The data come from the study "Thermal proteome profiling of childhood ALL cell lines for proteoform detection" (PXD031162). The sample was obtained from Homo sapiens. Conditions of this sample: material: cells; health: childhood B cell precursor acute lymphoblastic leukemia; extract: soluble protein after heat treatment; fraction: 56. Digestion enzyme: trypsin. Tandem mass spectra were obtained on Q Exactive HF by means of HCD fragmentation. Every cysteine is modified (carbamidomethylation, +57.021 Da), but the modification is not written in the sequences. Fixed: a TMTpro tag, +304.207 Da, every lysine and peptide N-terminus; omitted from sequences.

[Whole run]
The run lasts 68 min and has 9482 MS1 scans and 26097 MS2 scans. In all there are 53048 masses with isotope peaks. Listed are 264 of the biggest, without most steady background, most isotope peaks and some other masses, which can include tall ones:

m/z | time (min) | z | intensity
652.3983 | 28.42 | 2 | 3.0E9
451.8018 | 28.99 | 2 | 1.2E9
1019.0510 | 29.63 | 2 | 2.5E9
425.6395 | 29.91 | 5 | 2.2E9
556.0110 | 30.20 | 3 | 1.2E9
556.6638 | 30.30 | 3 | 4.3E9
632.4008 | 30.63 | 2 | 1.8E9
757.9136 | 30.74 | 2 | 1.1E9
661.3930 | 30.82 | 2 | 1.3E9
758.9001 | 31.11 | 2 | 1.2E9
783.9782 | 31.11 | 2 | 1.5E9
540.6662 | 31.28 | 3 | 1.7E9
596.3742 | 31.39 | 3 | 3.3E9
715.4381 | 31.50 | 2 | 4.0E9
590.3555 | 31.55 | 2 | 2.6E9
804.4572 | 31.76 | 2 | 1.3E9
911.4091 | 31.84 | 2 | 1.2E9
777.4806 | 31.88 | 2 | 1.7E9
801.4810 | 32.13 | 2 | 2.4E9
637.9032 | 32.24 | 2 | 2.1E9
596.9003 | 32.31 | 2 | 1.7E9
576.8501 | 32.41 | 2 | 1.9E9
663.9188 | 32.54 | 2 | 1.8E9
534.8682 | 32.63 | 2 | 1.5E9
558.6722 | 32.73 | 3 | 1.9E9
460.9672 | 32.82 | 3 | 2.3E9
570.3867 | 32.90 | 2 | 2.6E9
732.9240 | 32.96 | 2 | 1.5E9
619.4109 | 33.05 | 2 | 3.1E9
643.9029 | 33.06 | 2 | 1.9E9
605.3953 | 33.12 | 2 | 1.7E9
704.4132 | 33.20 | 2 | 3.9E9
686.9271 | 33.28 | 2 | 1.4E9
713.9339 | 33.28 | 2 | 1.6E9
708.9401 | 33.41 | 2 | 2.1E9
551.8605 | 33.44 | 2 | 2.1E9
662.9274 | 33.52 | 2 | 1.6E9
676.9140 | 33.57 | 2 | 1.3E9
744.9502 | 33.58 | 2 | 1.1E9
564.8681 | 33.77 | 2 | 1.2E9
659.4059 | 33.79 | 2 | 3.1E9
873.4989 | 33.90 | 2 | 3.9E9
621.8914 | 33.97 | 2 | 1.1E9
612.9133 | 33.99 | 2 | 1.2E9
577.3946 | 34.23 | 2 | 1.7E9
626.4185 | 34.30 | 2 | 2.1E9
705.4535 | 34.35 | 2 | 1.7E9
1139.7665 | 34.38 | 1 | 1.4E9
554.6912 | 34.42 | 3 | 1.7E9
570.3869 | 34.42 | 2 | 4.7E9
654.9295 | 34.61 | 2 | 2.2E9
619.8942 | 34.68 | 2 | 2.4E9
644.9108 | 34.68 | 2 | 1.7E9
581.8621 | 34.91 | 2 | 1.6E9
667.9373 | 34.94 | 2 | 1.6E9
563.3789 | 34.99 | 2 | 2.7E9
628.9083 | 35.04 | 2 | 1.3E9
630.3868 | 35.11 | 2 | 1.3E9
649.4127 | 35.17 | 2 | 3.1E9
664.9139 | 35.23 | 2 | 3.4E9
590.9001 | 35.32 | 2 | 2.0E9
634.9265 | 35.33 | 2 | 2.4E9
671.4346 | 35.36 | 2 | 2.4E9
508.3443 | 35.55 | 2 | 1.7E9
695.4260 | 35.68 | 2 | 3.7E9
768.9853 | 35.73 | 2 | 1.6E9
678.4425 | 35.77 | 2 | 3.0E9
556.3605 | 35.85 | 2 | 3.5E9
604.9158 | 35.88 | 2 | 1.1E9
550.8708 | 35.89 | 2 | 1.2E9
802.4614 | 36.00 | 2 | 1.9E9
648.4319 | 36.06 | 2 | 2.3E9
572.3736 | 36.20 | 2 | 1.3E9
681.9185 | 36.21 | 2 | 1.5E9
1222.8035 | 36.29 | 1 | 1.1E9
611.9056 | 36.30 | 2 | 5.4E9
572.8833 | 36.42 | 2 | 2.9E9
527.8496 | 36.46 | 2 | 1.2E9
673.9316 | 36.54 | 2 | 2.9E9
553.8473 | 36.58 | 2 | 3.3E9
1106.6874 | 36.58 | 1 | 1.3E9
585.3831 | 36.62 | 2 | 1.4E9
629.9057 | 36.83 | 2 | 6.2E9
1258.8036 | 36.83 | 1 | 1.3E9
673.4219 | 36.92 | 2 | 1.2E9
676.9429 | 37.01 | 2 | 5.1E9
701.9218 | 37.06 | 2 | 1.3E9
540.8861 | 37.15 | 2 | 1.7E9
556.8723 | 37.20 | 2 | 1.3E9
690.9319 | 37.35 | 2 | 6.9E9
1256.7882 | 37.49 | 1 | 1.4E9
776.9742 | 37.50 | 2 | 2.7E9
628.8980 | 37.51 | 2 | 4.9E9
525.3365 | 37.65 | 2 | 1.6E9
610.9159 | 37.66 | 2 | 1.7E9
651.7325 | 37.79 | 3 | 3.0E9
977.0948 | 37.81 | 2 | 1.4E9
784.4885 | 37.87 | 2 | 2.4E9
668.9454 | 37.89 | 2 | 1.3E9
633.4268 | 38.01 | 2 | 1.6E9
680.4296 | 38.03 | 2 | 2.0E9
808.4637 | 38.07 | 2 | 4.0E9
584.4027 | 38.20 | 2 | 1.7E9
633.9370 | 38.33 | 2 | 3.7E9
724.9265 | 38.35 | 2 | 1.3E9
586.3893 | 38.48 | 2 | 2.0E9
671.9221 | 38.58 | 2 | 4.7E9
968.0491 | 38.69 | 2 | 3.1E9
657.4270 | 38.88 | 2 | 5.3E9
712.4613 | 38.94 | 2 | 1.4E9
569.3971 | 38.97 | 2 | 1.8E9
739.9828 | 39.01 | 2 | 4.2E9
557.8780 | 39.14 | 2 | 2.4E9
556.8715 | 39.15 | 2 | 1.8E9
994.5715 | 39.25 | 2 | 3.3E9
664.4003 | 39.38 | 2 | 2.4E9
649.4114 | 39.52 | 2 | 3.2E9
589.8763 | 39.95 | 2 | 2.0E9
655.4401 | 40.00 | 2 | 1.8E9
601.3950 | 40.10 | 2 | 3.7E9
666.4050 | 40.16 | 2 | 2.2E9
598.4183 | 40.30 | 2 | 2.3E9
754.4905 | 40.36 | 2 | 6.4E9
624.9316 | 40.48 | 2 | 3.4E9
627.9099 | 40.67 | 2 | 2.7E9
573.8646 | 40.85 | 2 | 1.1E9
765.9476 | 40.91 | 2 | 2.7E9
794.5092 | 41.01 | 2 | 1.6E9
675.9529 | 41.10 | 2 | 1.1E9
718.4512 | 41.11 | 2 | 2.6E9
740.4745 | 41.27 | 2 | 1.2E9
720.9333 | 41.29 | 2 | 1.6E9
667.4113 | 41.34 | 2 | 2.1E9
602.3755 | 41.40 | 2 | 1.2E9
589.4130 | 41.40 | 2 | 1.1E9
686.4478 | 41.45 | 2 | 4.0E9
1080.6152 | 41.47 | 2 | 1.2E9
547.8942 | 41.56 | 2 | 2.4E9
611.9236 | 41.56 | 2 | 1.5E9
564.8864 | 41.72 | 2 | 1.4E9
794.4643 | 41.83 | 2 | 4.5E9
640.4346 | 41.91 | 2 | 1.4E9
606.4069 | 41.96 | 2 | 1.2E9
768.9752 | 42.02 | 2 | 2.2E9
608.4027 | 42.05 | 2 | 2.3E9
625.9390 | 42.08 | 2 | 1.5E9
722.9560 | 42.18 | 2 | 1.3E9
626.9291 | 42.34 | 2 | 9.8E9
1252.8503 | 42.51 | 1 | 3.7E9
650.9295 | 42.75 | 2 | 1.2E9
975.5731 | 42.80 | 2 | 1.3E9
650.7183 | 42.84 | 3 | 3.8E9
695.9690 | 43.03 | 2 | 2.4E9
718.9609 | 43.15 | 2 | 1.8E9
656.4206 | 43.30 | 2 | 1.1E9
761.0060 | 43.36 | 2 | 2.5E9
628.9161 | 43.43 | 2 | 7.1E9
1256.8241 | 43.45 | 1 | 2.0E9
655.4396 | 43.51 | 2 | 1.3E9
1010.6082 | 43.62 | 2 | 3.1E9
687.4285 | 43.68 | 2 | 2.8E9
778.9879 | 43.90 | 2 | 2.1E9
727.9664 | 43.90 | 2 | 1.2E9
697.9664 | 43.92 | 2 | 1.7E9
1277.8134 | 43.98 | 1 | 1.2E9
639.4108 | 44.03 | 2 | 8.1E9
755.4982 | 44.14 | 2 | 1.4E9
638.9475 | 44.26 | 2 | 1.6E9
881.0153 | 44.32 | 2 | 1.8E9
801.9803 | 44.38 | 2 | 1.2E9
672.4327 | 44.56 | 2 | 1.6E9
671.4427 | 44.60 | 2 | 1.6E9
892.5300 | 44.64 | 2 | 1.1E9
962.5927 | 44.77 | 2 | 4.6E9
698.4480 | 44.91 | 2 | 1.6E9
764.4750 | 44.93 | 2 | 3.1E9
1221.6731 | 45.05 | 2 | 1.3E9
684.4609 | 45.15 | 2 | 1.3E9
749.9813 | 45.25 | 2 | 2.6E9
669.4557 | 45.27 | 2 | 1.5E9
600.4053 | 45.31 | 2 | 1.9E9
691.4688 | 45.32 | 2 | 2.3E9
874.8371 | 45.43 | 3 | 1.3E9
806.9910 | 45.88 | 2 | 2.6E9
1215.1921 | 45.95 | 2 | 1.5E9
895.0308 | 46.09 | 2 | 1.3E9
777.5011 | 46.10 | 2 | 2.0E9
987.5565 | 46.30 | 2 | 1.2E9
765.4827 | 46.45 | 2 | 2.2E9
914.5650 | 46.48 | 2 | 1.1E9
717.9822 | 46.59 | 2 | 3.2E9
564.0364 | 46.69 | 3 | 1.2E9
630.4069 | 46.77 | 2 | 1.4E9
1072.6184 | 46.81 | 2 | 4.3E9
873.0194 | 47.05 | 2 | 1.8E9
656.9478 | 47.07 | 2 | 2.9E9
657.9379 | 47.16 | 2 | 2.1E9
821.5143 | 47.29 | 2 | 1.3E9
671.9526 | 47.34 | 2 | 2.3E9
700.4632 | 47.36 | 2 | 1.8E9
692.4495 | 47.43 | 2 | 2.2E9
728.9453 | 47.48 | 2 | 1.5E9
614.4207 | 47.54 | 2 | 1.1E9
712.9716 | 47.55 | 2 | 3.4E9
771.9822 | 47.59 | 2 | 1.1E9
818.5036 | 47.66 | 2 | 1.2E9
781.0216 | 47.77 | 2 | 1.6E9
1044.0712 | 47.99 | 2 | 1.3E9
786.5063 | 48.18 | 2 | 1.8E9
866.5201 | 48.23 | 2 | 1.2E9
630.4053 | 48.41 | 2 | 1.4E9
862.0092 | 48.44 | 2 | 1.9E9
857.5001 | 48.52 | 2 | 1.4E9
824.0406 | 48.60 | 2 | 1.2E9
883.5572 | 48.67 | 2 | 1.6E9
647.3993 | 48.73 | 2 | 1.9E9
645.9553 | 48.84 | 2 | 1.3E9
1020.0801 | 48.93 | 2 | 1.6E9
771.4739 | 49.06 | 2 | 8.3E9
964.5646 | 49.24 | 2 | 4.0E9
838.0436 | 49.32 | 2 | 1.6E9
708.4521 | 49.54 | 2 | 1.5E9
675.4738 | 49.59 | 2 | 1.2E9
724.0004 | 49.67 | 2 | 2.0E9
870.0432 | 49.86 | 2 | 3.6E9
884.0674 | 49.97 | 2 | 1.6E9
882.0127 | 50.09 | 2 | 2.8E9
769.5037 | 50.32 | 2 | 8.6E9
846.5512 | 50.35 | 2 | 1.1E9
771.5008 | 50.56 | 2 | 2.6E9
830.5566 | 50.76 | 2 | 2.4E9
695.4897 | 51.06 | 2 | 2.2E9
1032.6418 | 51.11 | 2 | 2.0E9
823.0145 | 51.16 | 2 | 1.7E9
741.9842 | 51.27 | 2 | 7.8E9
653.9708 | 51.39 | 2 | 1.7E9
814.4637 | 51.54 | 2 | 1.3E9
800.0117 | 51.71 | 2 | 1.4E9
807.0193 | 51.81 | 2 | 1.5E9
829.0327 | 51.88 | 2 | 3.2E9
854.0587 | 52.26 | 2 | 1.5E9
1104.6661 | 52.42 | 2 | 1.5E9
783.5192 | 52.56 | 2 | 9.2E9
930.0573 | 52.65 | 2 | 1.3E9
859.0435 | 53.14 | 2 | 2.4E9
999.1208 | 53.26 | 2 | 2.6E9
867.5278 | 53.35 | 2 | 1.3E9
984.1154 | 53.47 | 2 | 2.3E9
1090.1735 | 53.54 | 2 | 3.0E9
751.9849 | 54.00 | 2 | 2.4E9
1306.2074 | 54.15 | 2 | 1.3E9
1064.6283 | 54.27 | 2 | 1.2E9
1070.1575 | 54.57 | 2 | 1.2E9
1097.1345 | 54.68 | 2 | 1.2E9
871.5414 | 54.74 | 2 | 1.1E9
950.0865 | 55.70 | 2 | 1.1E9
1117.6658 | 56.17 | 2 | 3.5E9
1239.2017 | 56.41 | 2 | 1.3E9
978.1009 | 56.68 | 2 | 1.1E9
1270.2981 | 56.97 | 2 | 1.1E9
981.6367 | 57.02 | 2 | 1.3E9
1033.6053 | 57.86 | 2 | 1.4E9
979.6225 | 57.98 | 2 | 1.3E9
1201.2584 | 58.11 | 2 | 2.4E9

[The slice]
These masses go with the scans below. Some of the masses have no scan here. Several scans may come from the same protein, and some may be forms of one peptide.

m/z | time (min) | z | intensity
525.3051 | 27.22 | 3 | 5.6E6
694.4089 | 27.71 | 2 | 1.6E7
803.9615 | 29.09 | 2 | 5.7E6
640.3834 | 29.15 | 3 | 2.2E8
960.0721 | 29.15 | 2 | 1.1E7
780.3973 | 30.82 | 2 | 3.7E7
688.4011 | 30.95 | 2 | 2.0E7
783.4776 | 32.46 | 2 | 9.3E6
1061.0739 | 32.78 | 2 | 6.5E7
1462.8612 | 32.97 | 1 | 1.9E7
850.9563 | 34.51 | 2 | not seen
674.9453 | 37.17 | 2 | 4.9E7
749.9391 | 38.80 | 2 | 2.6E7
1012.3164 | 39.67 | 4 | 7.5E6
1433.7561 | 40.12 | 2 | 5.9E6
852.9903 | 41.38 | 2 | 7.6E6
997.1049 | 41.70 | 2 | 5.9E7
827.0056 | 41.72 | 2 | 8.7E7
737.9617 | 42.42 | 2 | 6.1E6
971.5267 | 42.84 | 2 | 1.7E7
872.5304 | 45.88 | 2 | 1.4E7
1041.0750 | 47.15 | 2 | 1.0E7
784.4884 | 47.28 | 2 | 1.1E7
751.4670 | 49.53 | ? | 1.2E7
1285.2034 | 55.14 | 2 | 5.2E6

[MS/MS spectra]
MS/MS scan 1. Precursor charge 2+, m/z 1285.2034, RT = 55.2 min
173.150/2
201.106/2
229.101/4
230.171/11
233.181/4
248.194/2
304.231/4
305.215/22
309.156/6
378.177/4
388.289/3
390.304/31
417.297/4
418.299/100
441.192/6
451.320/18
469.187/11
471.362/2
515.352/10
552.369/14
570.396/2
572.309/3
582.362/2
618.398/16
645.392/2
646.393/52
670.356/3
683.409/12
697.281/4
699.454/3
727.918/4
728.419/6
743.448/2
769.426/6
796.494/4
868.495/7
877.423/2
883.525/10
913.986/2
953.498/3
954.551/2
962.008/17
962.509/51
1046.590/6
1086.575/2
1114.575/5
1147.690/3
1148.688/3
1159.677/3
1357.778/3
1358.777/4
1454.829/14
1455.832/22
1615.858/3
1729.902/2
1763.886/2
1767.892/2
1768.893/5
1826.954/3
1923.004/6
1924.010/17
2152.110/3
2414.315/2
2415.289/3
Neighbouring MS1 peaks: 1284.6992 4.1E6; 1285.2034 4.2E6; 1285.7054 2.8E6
Assignments: y1 = 451.32 | y2 = 552.37 | y3 = 683.41 | y4 = 796.49 | y5 = 883.53 | y6 = 1046.59 | y7 = 1159.68 | y9 = 1357.78 | y10 = 1454.83 | y10^2+ = 727.92 | y14 = 1923.00 | y14^2+ = 962.01 | b1 = 418.30 | b2 = 515.35 | b3 = 646.39 | b4 = 743.45 | b6 = 954.55 | b7 = 1114.58 | y14-17^2+ = 953.50 | a1 = 390.30 | a3 = 618.40 | a7 = 1086.58 | int PM-28 = 201.11 | int PM = 229.10 | int PPN = 309.16 | int PPNC = 469.19 | int PPTLY = 572.31 | int PMPPNC = 697.28 | tag ion = 305.22 | y10^2+ 13C = 728.42 | y14^2+ 13C = 962.51 | y9 13C = 1358.78 | y10 13C = 1455.83 | y14 13C = 1924.01
Proposed sequence: LPMPPNCPPTLYSLMTK picked at isotope +1 [high]
From: Focal adhesion kinase 1 (PTK2, Q05397)

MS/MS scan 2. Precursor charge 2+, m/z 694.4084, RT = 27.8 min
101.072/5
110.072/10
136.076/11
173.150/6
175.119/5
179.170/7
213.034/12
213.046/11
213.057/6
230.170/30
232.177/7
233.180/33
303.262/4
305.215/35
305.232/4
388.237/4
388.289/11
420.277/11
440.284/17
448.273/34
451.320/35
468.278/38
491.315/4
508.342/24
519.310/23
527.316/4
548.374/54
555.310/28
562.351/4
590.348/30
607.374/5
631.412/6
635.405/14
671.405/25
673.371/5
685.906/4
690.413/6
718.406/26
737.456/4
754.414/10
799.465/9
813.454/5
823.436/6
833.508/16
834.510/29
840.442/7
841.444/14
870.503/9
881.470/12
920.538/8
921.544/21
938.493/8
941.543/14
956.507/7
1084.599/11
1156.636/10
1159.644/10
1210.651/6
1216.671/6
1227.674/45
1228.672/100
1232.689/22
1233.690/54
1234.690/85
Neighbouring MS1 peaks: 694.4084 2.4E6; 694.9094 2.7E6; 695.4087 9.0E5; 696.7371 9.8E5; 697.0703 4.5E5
Assignments: y1 = 451.32 | y2 = 548.37 | y3 = 635.41 | y5 = 833.51 | y6 = 920.54 | b1 = 468.28 | b2 = 555.31 | b5 = 840.44 | a1 = 440.28 | a2 = 527.32 | Y immonium = 136.08 | tag ion = 305.22
Proposed sequence: YSPTSPK [fairly high]
From: DNA-directed RNA polymerase II subunit RPB1 (POLR2A, P24928)

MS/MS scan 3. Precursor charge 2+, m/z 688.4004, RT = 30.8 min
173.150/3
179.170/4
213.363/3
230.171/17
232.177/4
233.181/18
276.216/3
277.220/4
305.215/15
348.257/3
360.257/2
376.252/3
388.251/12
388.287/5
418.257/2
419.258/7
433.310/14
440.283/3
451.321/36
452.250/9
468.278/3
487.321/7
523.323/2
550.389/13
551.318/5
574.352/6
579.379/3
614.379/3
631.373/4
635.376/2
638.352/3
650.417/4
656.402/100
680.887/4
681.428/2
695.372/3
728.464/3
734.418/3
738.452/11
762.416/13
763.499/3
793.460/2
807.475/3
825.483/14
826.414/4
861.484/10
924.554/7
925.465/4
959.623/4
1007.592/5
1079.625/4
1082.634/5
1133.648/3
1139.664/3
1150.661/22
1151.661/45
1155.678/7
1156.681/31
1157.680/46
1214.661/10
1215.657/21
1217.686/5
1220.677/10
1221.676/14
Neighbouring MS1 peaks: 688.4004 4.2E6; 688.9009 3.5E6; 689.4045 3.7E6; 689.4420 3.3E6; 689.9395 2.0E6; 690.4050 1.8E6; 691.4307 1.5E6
Assignments: y1 = 451.32 | y2 = 550.39 | y3 = 681.43 | y4 = 738.45 | y5 = 825.48 | y6 = 924.55 | b1 = 452.25 | b2 = 551.32 | b3 = 638.35 | b4 = 695.37 | b5 = 826.41 | y1-18 = 433.31 | y5-18 = 807.48 | b2-64 = 487.32 | b3-64 = 574.35 | b4-64 = 631.37 | b5-64 = 762.42 | b6-64 = 861.48 | a2 = 523.32 | parent-64^2+ = 656.40 | tag ion = 305.22
Proposed sequence: M[+15.9949]VSGMVK [high]
From: Lysine--tRNA ligase (KARS1, Q15046)

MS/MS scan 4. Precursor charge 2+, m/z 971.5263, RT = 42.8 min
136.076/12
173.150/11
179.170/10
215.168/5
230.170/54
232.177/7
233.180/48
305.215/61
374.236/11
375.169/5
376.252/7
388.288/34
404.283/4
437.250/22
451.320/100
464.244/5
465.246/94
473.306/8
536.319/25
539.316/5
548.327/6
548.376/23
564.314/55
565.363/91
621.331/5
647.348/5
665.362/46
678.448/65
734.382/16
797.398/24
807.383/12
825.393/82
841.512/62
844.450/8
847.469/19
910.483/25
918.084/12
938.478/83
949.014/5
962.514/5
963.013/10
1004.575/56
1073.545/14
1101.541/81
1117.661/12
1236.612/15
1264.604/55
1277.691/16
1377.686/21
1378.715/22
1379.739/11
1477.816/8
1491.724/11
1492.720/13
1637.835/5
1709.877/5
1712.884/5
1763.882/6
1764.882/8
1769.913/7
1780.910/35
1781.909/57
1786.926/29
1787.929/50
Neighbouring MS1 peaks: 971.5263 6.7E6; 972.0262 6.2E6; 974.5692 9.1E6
Assignments: y1 = 451.32 | y2 = 565.36 | y3 = 678.45 | y4 = 841.51 | y5 = 1004.58 | y6 = 1117.66 | y7 = 1277.69 | y9 = 1477.82 | b1 = 465.25 | b2 = 564.31 | b3 = 665.36 | b4 = 825.39 | b5 = 938.48 | b6 = 1101.54 | b7 = 1264.60 | b8 = 1377.69 | b9 = 1491.72 | b3-18 = 647.35 | b4-18 = 807.38 | a1 = 437.25 | a2 = 536.32 | a4 = 797.40 | a5 = 910.48 | a6 = 1073.55 | a7 = 1236.61 | parent-18^2+ = 962.51 | parent-17^2+ = 963.01 | int TCI = 375.17 | Y immonium = 136.08 | tag ion = 305.22 | b9 13C = 1492.72
Proposed sequence: CVTCIYYLNK [high]
From: Egl nine homolog 1 (EGLN1, Q9GZT9)

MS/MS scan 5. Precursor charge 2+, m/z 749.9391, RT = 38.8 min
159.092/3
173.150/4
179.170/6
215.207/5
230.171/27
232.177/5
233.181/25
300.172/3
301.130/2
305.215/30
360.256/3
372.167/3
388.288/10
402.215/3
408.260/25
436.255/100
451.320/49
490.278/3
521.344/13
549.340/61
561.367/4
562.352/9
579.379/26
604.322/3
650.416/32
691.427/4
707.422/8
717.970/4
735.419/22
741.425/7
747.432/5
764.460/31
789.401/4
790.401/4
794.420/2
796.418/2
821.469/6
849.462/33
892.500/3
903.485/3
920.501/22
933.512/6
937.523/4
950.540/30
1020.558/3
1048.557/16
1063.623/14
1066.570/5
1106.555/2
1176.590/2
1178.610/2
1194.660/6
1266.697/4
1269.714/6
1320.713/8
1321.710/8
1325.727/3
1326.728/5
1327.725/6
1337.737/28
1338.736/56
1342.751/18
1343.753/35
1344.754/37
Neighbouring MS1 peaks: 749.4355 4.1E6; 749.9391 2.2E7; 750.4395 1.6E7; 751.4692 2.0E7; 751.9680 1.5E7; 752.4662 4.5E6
Assignments: y1 = 451.32 | y2 = 579.38 | y3 = 650.42 | y4 = 764.46 | y5 = 950.54 | y6 = 1063.62 | b1 = 436.26 | b2 = 549.34 | b3 = 735.42 | b4 = 849.46 | b5 = 920.50 | b6 = 1048.56 | y2-18 = 561.37 | y2-17 = 562.35 | y4-17 = 747.43 | y5-17 = 933.51 | a1 = 408.26 | a2 = 521.34 | a3 = 707.42 | a4 = 821.47 | a5 = 892.50 | a6 = 1020.56 | parent-17^2+ = 741.43 | int IW = 300.17 | int WN = 301.13 | int WNA = 372.17 | W immonium = 159.09 | tag ion = 305.22
Proposed sequence: MIWNAQK [high]
From: DNA-directed RNA polymerase II subunit RPB1 (POLR2A, P24928)

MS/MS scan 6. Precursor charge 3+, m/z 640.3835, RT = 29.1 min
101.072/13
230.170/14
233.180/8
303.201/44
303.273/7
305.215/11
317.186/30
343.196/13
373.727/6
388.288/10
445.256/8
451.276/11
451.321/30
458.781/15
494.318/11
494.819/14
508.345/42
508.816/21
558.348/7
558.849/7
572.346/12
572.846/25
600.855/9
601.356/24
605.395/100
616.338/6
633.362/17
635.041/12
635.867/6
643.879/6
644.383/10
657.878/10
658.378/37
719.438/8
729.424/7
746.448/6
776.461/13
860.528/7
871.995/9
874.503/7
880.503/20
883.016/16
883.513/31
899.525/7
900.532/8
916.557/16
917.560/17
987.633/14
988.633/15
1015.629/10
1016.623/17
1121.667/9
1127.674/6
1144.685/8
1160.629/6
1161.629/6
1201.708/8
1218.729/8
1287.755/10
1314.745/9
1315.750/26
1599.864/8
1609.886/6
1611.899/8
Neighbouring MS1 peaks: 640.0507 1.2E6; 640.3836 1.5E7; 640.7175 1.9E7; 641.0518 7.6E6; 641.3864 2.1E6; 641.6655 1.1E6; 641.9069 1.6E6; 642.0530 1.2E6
Assignments: y1 = 451.32 | y2 = 508.35 | y3 = 605.40 | y3^2+ = 303.20 | y4 = 719.44 | y5 = 776.46 | b3 = 633.36 | b3^2+ = 317.19 | b4 = 746.45 | b4^2+ = 373.73 | b6 = 916.56 | b6^2+ = 458.78 | b7 = 1015.63 | b8^2+ = 572.35 | b9^2+ = 600.86 | b10 = 1314.75 | b10^2+ = 657.88 | b3-17 = 616.34 | b4-17 = 729.42 | b6-17 = 899.53 | a7 = 987.63 | Q immonium = 101.07 | tag ion = 305.22 | b6-17 13C = 900.53 | b6 13C = 917.56 | a7 13C = 988.63
Proposed sequence: RGDIIGVQGNPGK [high]
From: Lysine--tRNA ligase (KARS1, Q15046)

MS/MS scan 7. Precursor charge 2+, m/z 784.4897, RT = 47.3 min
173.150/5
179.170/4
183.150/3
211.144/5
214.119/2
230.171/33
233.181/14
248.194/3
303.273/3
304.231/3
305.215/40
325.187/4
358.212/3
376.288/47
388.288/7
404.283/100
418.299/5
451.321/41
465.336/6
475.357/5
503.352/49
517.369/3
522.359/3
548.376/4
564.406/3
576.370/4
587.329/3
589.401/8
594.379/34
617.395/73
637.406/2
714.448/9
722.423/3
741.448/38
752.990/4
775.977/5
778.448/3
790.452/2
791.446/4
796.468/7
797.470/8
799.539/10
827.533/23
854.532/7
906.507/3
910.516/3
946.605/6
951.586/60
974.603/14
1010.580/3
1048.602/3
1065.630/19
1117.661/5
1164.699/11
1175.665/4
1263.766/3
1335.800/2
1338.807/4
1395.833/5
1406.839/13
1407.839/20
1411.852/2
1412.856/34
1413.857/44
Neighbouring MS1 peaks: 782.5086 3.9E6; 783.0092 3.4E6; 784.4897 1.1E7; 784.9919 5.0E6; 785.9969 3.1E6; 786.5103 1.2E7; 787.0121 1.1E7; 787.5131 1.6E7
Assignments: y1 = 451.32 | y2 = 594.38 | y3 = 741.45 | y4 = 854.53 | y5 = 951.59 | y6 = 1065.63 | y7 = 1164.70 | b1 = 404.28 | b2 = 503.35 | b3 = 617.40 | b4 = 714.45 | b5 = 827.53 | b6 = 974.60 | b7 = 1117.66 | y2-18 = 576.37 | y6-17 = 1048.60 | a1 = 376.29 | a2 = 475.36 | a3 = 589.40 | a5 = 799.54 | a6 = 946.61 | parent-17^2+ = 775.98 | int PL-28 = 183.15 | int PL = 211.14 | int VN = 214.12 | int NPL = 325.19 | int PLF = 358.21 | tag ion = 305.22
Proposed sequence: VVNPLFE[+14.0157]K [fairly high]
From: Large ribosomal subunit protein eL8 (RPL7A, P62424)

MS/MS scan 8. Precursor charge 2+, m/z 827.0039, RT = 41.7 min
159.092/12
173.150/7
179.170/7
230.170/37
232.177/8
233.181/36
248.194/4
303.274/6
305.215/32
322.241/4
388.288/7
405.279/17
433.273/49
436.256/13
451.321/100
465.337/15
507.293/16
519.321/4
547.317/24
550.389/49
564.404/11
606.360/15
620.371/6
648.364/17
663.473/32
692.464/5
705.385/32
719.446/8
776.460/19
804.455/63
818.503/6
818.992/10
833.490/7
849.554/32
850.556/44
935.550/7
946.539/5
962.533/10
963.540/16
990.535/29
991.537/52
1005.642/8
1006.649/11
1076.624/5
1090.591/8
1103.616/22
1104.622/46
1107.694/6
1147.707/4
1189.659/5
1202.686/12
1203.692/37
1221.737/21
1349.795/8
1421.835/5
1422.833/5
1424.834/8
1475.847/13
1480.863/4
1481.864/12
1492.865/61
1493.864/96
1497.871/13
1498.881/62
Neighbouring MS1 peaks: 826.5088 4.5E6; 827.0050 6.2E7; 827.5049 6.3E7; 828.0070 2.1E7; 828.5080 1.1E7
Assignments: y1 = 451.32 | y2 = 550.39 | y3 = 663.47 | y4 = 849.55 | y6 = 1005.64 | b1 = 433.27 | b2 = 547.32 | b3 = 648.36 | b4 = 705.39 | b5 = 804.46 | b6 = 990.54 | b7 = 1103.62 | b8 = 1202.69 | a1 = 405.28 | a2 = 519.32 | a3 = 620.37 | a5 = 776.46 | a6 = 962.53 | W immonium = 159.09 | tag ion = 305.22
Proposed sequence: QNTGVWLVK [high]
From: General transcription factor IIF subunit 2 (GTF2F2, P13984)

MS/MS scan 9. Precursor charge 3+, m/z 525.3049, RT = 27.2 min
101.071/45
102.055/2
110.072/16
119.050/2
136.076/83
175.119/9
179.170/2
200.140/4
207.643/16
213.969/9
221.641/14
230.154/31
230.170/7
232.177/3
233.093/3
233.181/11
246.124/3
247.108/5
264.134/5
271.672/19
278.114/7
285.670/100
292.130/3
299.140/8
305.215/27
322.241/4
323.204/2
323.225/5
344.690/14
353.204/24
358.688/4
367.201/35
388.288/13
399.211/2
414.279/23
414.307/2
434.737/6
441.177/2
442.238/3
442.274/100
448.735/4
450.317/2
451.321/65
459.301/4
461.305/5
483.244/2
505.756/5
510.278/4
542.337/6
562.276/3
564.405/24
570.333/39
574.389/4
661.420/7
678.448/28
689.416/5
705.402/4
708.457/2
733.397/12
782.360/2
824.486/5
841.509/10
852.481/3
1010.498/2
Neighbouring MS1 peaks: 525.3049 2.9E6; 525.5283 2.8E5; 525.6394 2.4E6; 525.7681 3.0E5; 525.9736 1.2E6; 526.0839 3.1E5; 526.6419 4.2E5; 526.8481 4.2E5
Assignments: y1 = 451.32 | y2 = 564.41 | y3 = 678.45 | y4 = 841.51 | b1 = 442.27 | b1^2+ = 221.64 | b2 = 570.33 | b2^2+ = 285.67 | b3 = 733.40 | b3^2+ = 367.20 | b4^2+ = 448.74 | b5 = 1010.50 | b5^2+ = 505.76 | y3-17 = 661.42 | y4-17 = 824.49 | b3-17^2+ = 358.69 | a1 = 414.28 | a2 = 542.34 | a3 = 705.40 | int QY-28 = 264.13 | int YN = 278.11 | int QY = 292.13 | int YYN = 441.18 | Q immonium = 101.07 | H immonium = 110.07 | Y immonium = 136.08 | tag ion = 305.22
Proposed sequence: HQYYNLK [high]
From: General transcription factor IIF subunit 2 (GTF2F2, P13984)

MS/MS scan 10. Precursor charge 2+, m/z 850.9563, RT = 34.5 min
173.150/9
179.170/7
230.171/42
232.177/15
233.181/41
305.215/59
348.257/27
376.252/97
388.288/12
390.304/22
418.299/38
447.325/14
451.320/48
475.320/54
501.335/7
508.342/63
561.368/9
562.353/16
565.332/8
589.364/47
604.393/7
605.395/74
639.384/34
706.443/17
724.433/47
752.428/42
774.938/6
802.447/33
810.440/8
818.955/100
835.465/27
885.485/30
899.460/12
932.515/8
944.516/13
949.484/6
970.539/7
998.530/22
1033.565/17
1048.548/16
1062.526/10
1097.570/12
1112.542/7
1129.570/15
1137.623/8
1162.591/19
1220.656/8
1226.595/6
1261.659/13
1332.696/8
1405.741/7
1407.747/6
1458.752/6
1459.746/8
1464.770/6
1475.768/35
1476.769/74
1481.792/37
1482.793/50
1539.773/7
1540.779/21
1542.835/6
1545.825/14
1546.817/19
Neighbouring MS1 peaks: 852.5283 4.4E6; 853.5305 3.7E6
Assignments: y1 = 451.32 | y2 = 508.34 | y3 = 639.38 | y4 = 802.45 | y5 = 949.48 | y6 = 1112.54 | y7 = 1226.60 | b1 = 376.25 | b2 = 475.32 | b3 = 589.36 | b4 = 752.43 | b5 = 899.46 | b6 = 1062.53 | y5-64 = 885.49 | y6-64 = 1048.55 | y7-64 = 1162.59 | y8-64 = 1261.66 | b5-64 = 835.47 | b6-64 = 998.53 | b7-64 = 1129.57 | a1 = 348.26 | a2 = 447.33 | a3 = 561.37 | a4 = 724.43 | parent-64^2+ = 818.96 | tag ion = 305.22
Proposed sequence: AVNYM[+15.9949]YMGK [high]
From: Prostaglandin reductase 3 (PTGR3, Q8N4Q0)

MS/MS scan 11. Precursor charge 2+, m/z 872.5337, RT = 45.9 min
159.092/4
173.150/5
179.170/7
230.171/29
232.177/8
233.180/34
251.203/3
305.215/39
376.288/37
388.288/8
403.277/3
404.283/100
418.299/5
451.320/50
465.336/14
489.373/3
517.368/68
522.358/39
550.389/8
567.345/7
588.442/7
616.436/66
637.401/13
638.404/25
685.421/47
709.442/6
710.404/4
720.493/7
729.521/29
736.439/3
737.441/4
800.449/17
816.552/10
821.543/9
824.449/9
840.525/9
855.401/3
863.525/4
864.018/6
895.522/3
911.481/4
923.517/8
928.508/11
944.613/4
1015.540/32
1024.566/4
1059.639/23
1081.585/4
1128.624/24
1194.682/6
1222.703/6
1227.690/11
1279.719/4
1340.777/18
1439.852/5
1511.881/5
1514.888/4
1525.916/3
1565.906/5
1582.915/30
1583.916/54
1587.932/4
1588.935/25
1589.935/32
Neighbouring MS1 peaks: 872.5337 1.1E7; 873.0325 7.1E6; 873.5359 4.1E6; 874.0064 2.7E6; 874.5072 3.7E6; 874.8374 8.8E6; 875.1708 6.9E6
Assignments: y1 = 451.32 | y2 = 550.39 | y4 = 720.49 | y5 = 821.54 | y9 = 1340.78 | b1 = 404.28 | b2 = 567.35 | b3 = 710.40 | b4 = 824.45 | b5 = 923.52 | b6 = 1024.57 | b7 = 1081.59 | a1 = 376.29 | a5 = 895.52 | parent-18^2+ = 863.53 | parent-17^2+ = 864.02 | tag ion = 305.22
Proposed sequence: VYE[+14.0157]NVTGLVK [fairly high]
From: Focal adhesion kinase 1 (PTK2, Q05397)

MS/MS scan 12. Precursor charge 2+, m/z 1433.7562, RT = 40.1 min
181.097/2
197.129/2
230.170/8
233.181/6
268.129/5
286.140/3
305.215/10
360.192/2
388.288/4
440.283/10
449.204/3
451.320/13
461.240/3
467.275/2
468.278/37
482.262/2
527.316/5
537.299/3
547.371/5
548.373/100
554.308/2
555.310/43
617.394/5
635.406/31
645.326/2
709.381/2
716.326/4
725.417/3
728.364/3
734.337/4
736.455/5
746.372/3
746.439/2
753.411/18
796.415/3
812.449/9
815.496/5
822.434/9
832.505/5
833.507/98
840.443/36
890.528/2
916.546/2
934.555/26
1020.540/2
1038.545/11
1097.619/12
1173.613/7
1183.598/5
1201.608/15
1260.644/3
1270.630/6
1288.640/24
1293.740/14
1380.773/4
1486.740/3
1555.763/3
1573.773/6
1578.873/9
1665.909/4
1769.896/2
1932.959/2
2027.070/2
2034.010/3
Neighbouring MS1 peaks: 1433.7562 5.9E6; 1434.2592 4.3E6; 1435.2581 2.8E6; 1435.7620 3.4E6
Assignments: y1 = 451.32 | y2 = 548.37 | y3 = 635.41 | y4 = 736.46 | y5 = 833.51 | y6 = 934.56 | y7 = 1097.62 | y9 = 1293.74 | y10 = 1380.77 | y12 = 1578.87 | y13 = 1665.91 | y16 = 2027.07 | b1 = 468.28 | b2 = 555.31 | b4 = 753.41 | b5 = 840.44 | b7 = 1038.55 | b8 = 1201.61 | b9 = 1288.64 | b11 = 1486.74 | b12 = 1573.77 | b14 = 1769.90 | b15 = 1932.96 | b16 = 2034.01 | y3-18 = 617.39 | y5-18 = 815.50 | y6-18 = 916.55 | b2-18 = 537.30 | b5-18 = 822.43 | b7-18 = 1020.54 | b8-18 = 1183.60 | b9-18 = 1270.63 | b12-18 = 1555.76 | a1 = 440.28 | a2 = 527.32 | a4 = 725.42 | a5 = 812.45 | a8 = 1173.61 | a9 = 1260.64 | int PV = 197.13 | int SPT-18 = 268.13 | int SPT = 286.14 | int PVY = 360.19 | int SPTY = 449.20 | int PVYT = 461.24 | int PTSPV = 482.26 | int PTSPVY = 645.33 | tag ion = 305.22
Proposed sequence: YSPTSPTYSPTSPVYTPTSPK [high]
From: DNA-directed RNA polymerase II subunit RPB1 (POLR2A, P24928)

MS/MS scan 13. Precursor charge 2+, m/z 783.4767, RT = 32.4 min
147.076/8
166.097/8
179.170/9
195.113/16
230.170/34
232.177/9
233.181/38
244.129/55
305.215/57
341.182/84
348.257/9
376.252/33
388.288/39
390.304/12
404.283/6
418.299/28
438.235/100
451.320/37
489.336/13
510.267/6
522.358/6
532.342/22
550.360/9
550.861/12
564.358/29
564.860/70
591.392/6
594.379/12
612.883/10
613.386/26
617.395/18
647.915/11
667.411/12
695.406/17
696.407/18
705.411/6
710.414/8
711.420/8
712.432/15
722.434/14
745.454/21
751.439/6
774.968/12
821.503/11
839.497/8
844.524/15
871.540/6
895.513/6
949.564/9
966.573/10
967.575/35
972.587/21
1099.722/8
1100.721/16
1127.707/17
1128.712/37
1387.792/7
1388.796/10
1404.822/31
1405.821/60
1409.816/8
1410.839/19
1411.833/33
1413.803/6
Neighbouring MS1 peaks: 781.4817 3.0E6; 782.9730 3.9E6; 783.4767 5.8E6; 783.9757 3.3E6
Assignments: y1 = 451.32 | y2 = 594.38 | y3 = 722.43 | y4 = 821.50 | y5 = 949.56 | b1 = 376.25 | b2 = 489.34 | b3 = 617.40 | b4 = 745.45 | b5 = 844.52 | b6 = 972.59 | y3-17 = 705.41 | a1 = 348.26 | parent-17^2+ = 774.97 | tag ion = 305.22
Proposed sequence: ALQQVQE[+14.0157]K [fairly high]
From: Nuclear mitotic apparatus protein 1 (NUMA1, Q14980)

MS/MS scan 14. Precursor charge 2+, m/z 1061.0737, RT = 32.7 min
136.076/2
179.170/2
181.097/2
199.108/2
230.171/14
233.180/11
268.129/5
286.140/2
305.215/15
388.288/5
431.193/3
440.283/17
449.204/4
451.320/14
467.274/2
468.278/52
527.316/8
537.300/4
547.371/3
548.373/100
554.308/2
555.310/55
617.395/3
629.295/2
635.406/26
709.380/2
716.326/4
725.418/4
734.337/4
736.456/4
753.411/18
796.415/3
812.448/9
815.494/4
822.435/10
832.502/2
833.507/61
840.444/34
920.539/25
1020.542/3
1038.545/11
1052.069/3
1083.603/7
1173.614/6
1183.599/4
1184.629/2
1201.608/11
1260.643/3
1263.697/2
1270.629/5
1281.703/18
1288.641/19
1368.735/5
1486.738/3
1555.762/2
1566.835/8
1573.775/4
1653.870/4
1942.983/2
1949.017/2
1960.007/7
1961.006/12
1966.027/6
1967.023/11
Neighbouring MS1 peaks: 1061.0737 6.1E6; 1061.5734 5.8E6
Against scan 2, this peptide measures about 733.33 Da heavier. Shared peaks include scan 2's b1, b2, b5, y1, y2, y3, y5 and y6.
Assignments: y1 = 451.32 | y2 = 548.37 | y3 = 635.41 | y4 = 736.46 | y5 = 833.51 | y6 = 920.54 | y7 = 1083.60 | y9 = 1281.70 | y10 = 1368.74 | y12 = 1566.84 | y13 = 1653.87 | b1 = 468.28 | b2 = 555.31 | b4 = 753.41 | b5 = 840.44 | b7 = 1038.55 | b8 = 1201.61 | b9 = 1288.64 | b11 = 1486.74 | b12 = 1573.78 | y3-18 = 617.40 | y5-18 = 815.49 | y9-18 = 1263.70 | b2-18 = 537.30 | b5-18 = 822.44 | b7-18 = 1020.54 | b8-18 = 1183.60 | b9-18 = 1270.63 | b12-18 = 1555.76 | a1 = 440.28 | a2 = 527.32 | a4 = 725.42 | a5 = 812.45 | a8 = 1173.61 | a9 = 1260.64 | parent-18^2+ = 1052.07 | int PT-18 = 181.10 | int PT = 199.11 | int SPT-18 = 268.13 | int SPT = 286.14 | int SPTY = 449.20 | Y immonium = 136.08 | tag ion = 305.22
Proposed sequence: YSPTSPTYSPTSPK [high]
From: DNA-directed RNA polymerase II subunit RPB1 (POLR2A, P24928)

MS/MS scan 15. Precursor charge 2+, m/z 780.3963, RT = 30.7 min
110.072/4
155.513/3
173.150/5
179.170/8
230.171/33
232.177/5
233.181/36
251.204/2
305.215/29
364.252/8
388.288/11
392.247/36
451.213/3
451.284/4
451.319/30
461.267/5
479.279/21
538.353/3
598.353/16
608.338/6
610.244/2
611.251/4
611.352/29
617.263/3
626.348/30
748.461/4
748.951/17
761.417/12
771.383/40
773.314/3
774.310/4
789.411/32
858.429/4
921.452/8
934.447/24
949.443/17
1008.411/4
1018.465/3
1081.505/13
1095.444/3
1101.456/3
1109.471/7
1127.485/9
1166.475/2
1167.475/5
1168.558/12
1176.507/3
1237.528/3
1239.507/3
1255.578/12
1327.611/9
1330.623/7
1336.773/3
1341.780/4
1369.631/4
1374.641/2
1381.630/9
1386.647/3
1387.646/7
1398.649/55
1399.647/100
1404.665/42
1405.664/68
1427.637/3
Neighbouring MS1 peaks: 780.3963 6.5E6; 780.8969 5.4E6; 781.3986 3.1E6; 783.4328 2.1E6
Assignments: y1 = 451.32 | y2 = 611.35 | y3 = 771.38 | y4 = 934.45 | y5 = 1081.51 | b1 = 392.25 | b2 = 479.28 | b3 = 626.35 | b4 = 789.41 | b5 = 949.44 | b6 = 1109.47 | b2-18 = 461.27 | b3-18 = 608.34 | a1 = 364.25 | a2 = 451.28 | a3 = 598.35 | a4 = 761.42 | a5 = 921.45 | tag ion = 305.22
Proposed sequence: SSFYCCK [high]
From: Egl nine homolog 1 (EGLN1, Q9GZT9)

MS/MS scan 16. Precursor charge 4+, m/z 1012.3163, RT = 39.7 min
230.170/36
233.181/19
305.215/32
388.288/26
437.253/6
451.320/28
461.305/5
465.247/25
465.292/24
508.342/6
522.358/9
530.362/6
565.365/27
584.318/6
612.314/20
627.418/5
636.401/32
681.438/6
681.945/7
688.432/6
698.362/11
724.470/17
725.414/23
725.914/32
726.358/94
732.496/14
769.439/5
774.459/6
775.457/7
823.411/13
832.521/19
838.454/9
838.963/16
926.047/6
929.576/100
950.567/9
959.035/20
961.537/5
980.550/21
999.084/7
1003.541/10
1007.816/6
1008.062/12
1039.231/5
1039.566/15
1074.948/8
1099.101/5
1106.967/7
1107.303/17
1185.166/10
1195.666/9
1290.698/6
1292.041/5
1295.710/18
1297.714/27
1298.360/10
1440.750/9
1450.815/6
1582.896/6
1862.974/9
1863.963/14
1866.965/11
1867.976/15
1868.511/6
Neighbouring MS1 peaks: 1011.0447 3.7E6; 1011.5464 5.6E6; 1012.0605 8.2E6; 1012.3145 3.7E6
Assignments: y1 = 451.32 | y2 = 508.34 | y3 = 565.37 | y4 = 636.40 | y6 = 832.52 | y7 = 929.58 | y7^2+ = 465.29 | y8^2+ = 681.44 | y19^2+ = 1297.71 | b1 = 465.25 | b2 = 612.31 | b3 = 726.36 | b4 = 823.41 | b7^2+ = 725.41 | b9^2+ = 838.45 | a1 = 437.25 | a2 = 584.32 | a3 = 698.36 | int PK = 530.36 | int PPK = 627.42 | int PPPK = 724.47 | int PPPKPE = 950.57 | tag ion = 305.22 | y8^2+ 13C = 681.95 | b7^2+ 13C = 725.91 | b9^2+ 13C = 838.96
Proposed sequence: CFNPPPKPEPFQFGQSSQKPPVAGGK picked at isotope +3 [fairly high]; alternatively CFNPPPKPEPFQFGQSSQ[+0.9840]KPPVAGGK picked at isotope +2 [very low]
The extra dalton could be deamidation or an isotope peak.
From: Phosphorylated adapter RNA export protein (PHAX, Q9H814)

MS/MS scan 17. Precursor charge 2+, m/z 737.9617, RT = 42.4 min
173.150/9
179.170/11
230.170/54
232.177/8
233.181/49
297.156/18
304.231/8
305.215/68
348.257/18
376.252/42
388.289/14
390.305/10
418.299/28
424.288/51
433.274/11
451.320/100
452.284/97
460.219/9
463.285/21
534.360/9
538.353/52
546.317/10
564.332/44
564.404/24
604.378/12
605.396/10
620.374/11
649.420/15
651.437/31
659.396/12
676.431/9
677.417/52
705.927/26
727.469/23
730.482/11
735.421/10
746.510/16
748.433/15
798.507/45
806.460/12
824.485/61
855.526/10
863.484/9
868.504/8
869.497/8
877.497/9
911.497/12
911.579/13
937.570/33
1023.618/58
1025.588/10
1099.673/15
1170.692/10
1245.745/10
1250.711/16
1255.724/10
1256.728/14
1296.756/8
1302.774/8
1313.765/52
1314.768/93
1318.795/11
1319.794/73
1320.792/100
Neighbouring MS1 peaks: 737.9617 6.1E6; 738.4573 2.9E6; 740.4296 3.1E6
Assignments: y1 = 451.32 | y2 = 538.35 | y3 = 651.44 | y4 = 798.51 | y7 = 1099.67 | b1 = 376.25 | b2 = 463.29 | b3 = 564.33 | b4 = 677.42 | b5 = 824.49 | b6 = 937.57 | b3-18 = 546.32 | a1 = 348.26 | a4 = 649.42 | tag ion = 305.22
Proposed sequence: ASTIFLSK [high]
From: Cyclin-Y (CCNY, Q8ND76) (or a close relative)

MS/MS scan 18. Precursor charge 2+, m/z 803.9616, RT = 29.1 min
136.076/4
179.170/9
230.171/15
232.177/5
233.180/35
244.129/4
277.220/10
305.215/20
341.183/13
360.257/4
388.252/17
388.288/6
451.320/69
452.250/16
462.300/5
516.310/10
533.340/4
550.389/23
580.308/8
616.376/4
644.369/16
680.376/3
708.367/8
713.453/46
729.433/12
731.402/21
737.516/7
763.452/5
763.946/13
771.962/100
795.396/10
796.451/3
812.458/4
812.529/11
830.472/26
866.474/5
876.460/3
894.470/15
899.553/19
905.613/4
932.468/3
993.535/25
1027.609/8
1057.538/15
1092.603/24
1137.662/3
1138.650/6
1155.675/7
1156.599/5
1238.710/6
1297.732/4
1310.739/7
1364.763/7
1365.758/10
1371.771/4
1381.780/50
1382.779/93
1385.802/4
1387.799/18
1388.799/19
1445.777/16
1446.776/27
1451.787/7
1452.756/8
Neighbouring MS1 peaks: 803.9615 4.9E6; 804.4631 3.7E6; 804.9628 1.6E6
Assignments: y1 = 451.32 | y2 = 550.39 | y3 = 713.45 | y4 = 812.53 | y5 = 899.55 | y6 = 1027.61 | y7 = 1155.68 | b1 = 452.25 | b2 = 580.31 | b3 = 708.37 | b4 = 795.40 | b5 = 894.47 | b6 = 1057.54 | b7 = 1156.60 | y7-18 = 1137.66 | y7-17 = 1138.65 | b2-64 = 516.31 | b3-64 = 644.37 | b4-64 = 731.40 | b5-64 = 830.47 | b5-18 = 876.46 | b6-64 = 993.54 | b7-64 = 1092.60 | a3 = 680.38 | a5 = 866.47 | parent-64^2+ = 771.96 | Y immonium = 136.08 | tag ion = 305.22
Proposed sequence: M[+15.9949]QQSVYVK [high]
From: Kinectin (KTN1, Q86UP2)

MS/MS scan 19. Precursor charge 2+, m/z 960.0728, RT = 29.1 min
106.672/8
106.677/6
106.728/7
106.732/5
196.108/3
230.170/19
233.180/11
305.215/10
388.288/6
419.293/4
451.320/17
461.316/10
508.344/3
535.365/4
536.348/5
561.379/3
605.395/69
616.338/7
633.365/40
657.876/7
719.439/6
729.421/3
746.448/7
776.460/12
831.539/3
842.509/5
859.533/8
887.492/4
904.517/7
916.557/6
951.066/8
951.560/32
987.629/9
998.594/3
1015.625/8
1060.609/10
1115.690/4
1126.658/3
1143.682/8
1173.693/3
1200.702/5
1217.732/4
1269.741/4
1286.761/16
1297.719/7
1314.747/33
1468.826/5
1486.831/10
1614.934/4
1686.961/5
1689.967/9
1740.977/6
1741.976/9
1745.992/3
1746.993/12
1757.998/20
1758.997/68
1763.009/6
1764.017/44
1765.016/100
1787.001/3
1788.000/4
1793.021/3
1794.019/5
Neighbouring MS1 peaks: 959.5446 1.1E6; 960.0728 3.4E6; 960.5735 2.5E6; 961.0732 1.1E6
The same neutral mass as scan 6, at another charge and at about the same time. Shared peaks include scan 6's b7, b10, b10^2+, y1, y2, y3, y4 and y5.
Assignments: y1 = 451.32 | y2 = 508.34 | y3 = 605.40 | y4 = 719.44 | y5 = 776.46 | y6 = 904.52 | y8 = 1060.61 | y9 = 1173.69 | b1 = 461.32 | b3 = 633.37 | b4 = 746.45 | b5 = 859.53 | b6 = 916.56 | b7 = 1015.63 | b8 = 1143.68 | b9 = 1200.70 | b10 = 1314.75 | b10^2+ = 657.88 | b12 = 1468.83 | y6-17 = 887.49 | y10-17 = 1269.74 | b3-17 = 616.34 | b4-17 = 729.42 | b5-17 = 842.51 | b7-17 = 998.59 | b8-17 = 1126.66 | b10-17 = 1297.72 | a5 = 831.54 | a7 = 987.63 | a8 = 1115.69 | parent-18^2+ = 951.07 | parent-17^2+ = 951.56 | tag ion = 305.22
Proposed sequence: RGDIIGVQGNPGK [high]
From: Lysine--tRNA ligase (KARS1, Q15046)

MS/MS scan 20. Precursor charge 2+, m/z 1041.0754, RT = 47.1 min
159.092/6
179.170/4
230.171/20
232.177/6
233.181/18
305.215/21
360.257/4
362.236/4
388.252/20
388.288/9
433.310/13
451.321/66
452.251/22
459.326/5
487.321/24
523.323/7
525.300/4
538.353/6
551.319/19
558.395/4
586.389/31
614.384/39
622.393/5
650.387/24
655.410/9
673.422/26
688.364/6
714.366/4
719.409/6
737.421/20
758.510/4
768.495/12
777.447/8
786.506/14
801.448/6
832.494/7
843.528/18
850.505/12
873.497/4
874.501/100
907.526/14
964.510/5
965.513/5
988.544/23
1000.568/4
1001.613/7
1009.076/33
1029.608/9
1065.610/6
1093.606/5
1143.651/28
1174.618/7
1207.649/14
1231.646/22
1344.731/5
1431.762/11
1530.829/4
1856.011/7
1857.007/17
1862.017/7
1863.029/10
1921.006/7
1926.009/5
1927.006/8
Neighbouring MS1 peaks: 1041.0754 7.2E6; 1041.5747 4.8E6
Assignments: y1 = 451.32 | y2 = 614.38 | y3 = 777.45 | y4 = 874.50 | y5 = 988.54 | y6 = 1174.62 | y7 = 1231.65 | y8 = 1344.73 | y9 = 1431.76 | y10 = 1530.83 | b1 = 452.25 | b2 = 551.32 | b3 = 650.39 | b4 = 737.42 | b5 = 850.51 | b6 = 907.53 | b7 = 1093.61 | b8 = 1207.65 | y1-18 = 433.31 | b2-64 = 487.32 | b3-64 = 586.39 | b4-64 = 673.42 | b4-18 = 719.41 | b5-64 = 786.51 | b5-18 = 832.49 | b6-64 = 843.53 | b7-64 = 1029.61 | b8-64 = 1143.65 | a2 = 523.32 | a3 = 622.39 | a7 = 1065.61 | parent-64^2+ = 1009.08 | W immonium = 159.09 | tag ion = 305.22
Proposed sequence: M[+15.9949]VVSIGWNPYYK [high]
From: Riboflavin kinase (RFK, Q969G6)

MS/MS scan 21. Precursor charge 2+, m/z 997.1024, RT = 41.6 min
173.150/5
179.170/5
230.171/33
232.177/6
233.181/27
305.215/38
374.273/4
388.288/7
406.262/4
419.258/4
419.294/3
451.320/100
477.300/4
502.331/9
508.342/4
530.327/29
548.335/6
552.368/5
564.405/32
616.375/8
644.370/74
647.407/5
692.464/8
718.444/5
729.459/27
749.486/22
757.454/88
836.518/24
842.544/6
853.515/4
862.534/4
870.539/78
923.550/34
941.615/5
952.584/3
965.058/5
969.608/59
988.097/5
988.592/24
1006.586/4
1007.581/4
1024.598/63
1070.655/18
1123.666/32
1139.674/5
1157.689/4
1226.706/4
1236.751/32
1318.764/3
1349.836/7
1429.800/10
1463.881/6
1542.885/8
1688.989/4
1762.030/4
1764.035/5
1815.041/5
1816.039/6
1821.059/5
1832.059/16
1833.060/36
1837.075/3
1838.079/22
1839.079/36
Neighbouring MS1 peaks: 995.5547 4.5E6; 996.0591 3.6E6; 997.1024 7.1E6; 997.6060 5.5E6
Assignments: y1 = 451.32 | y2 = 564.41 | y3 = 692.46 | y4 = 749.49 | y5 = 836.52 | y6 = 923.55 | y7 = 1024.60 | y8 = 1123.67 | y9 = 1236.75 | y10 = 1349.84 | y11 = 1463.88 | b2 = 530.33 | b3 = 644.37 | b4 = 757.45 | b5 = 870.54 | b6 = 969.61 | b7 = 1070.66 | b8 = 1157.69 | b11 = 1429.80 | b12 = 1542.89 | y7-18 = 1006.59 | b5-17 = 853.52 | b6-17 = 952.58 | b8-18 = 1139.67 | b9-18 = 1226.71 | a1 = 374.27 | a2 = 502.33 | a3 = 616.38 | a4 = 729.46 | a5 = 842.54 | a6 = 941.62 | parent-18^2+ = 988.10 | parent-17^2+ = 988.59 | tag ion = 305.22 | y7-18 13C = 1007.58
Proposed sequence: PQNILVTSSGQIK [high]
From: Cyclin-dependent kinase 6 (CDK6, Q00534)

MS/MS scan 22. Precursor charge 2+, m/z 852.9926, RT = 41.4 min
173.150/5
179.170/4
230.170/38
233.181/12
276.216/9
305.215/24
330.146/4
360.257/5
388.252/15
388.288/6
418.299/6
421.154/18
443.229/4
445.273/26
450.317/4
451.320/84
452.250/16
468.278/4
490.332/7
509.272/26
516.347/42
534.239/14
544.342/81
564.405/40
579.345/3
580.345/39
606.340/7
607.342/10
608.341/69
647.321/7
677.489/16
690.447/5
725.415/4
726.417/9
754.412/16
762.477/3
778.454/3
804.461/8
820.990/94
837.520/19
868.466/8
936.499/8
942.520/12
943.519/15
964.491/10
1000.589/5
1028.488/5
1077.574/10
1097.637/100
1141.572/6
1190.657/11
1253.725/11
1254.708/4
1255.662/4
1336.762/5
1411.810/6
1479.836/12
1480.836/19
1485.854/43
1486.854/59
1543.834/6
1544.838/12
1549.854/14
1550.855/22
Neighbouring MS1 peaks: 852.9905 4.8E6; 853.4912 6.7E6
Assignments: y1 = 451.32 | y2 = 564.41 | y3 = 677.49 | y4 = 837.52 | y5 = 1000.59 | y6 = 1097.64 | y8 = 1253.73 | b1 = 452.25 | b2 = 509.27 | b3 = 608.34 | b6 = 1028.49 | b7 = 1141.57 | b2-64 = 445.27 | b3-64 = 544.34 | b5-64 = 804.46 | b6-64 = 964.49 | b7-64 = 1077.57 | b8-64 = 1190.66 | a3 = 580.35 | parent-64^2+ = 820.99 | int PYC = 421.15 | int PYCI = 534.24 | int PYCII = 647.32 | tag ion = 305.22
Proposed sequence: M[+15.9949]GVPYCIIK [high]
From: Large ribosomal subunit protein eL8 (RPL7A, P62424)

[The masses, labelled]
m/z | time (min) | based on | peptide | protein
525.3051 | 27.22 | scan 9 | HQYYNLK | GTF2F2
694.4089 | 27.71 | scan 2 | YSPTSPK | POLR2A
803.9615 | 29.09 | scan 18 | M[+15.9949]QQSVYVK | KTN1
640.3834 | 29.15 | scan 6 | RGDIIGVQGNPGK | KARS1
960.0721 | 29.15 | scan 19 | RGDIIGVQGNPGK | KARS1
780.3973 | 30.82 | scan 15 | SSFYCCK | EGLN1
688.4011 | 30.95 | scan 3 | M[+15.9949]VSGMVK | KARS1
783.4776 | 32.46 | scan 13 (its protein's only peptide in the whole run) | ALQQVQE[+14.0157]K | NUMA1 (rests on one peptide)
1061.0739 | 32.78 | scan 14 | YSPTSPTYSPTSPK | POLR2A
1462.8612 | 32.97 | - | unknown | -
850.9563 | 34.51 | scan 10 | AVNYM[+15.9949]YMGK | PTGR3
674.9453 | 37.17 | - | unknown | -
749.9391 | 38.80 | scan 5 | MIWNAQK | POLR2A
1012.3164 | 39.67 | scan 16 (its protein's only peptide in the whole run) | CFNPPPKPEPFQFGQSSQKPPVAGGK picked at isotope +3 | PHAX (rests on one peptide)
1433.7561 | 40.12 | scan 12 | YSPTSPTYSPTSPVYTPTSPK | POLR2A
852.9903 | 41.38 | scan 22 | M[+15.9949]GVPYCIIK | RPL7A
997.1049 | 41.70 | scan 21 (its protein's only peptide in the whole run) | PQNILVTSSGQIK | CDK6 (rests on one peptide)
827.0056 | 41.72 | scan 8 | QNTGVWLVK | GTF2F2
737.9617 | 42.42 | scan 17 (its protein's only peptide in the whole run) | ASTIFLSK | CCNY (or a close relative) (rests on one peptide)
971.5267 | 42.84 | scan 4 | CVTCIYYLNK | EGLN1
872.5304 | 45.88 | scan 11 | VYE[+14.0157]NVTGLVK | PTK2
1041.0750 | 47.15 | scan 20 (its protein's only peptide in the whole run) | M[+15.9949]VVSIGWNPYYK | RFK (rests on one peptide)
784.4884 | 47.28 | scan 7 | VVNPLFE[+14.0157]K | RPL7A
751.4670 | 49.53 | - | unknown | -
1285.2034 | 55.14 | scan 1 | LPMPPNCPPTLYSLMTK picked at isotope +1 | PTK2

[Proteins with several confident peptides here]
- Scans 1 and 11: 2 peptides of Focal adhesion kinase 1 (PTK2, Q05397). These scans cover residues 641-657 and 924-933 of its 1052 residues.
- Scans 2, 5, 12 and 14: 4 peptides of DNA-directed RNA polymerase II subunit RPB1 (POLR2A, P24928). These scans cover residues 986-992, 1860-1866 and 1888-1922 of its 1970 residues.
- Scans 3, 6 and 19: 2 peptides of Lysine--tRNA ligase (KARS1, Q15046). These scans cover residues 178-190 and 357-363 of its 597 residues.
- Scans 4 and 15: 2 peptides of Egl nine homolog 1 (EGLN1, Q9GZT9). These scans cover residues 38-44 and 323-332 of its 426 residues.
- Scans 7 and 22: 2 peptides of Large ribosomal subunit protein eL8 (RPL7A, P62424). These scans cover residues 27-34 and 177-185 of its 266 residues.
- Scans 8 and 9: 2 peptides of General transcription factor IIF subunit 2 (GTF2F2, P13984). These scans cover residues 14-22 and 194-200 of its 249 residues.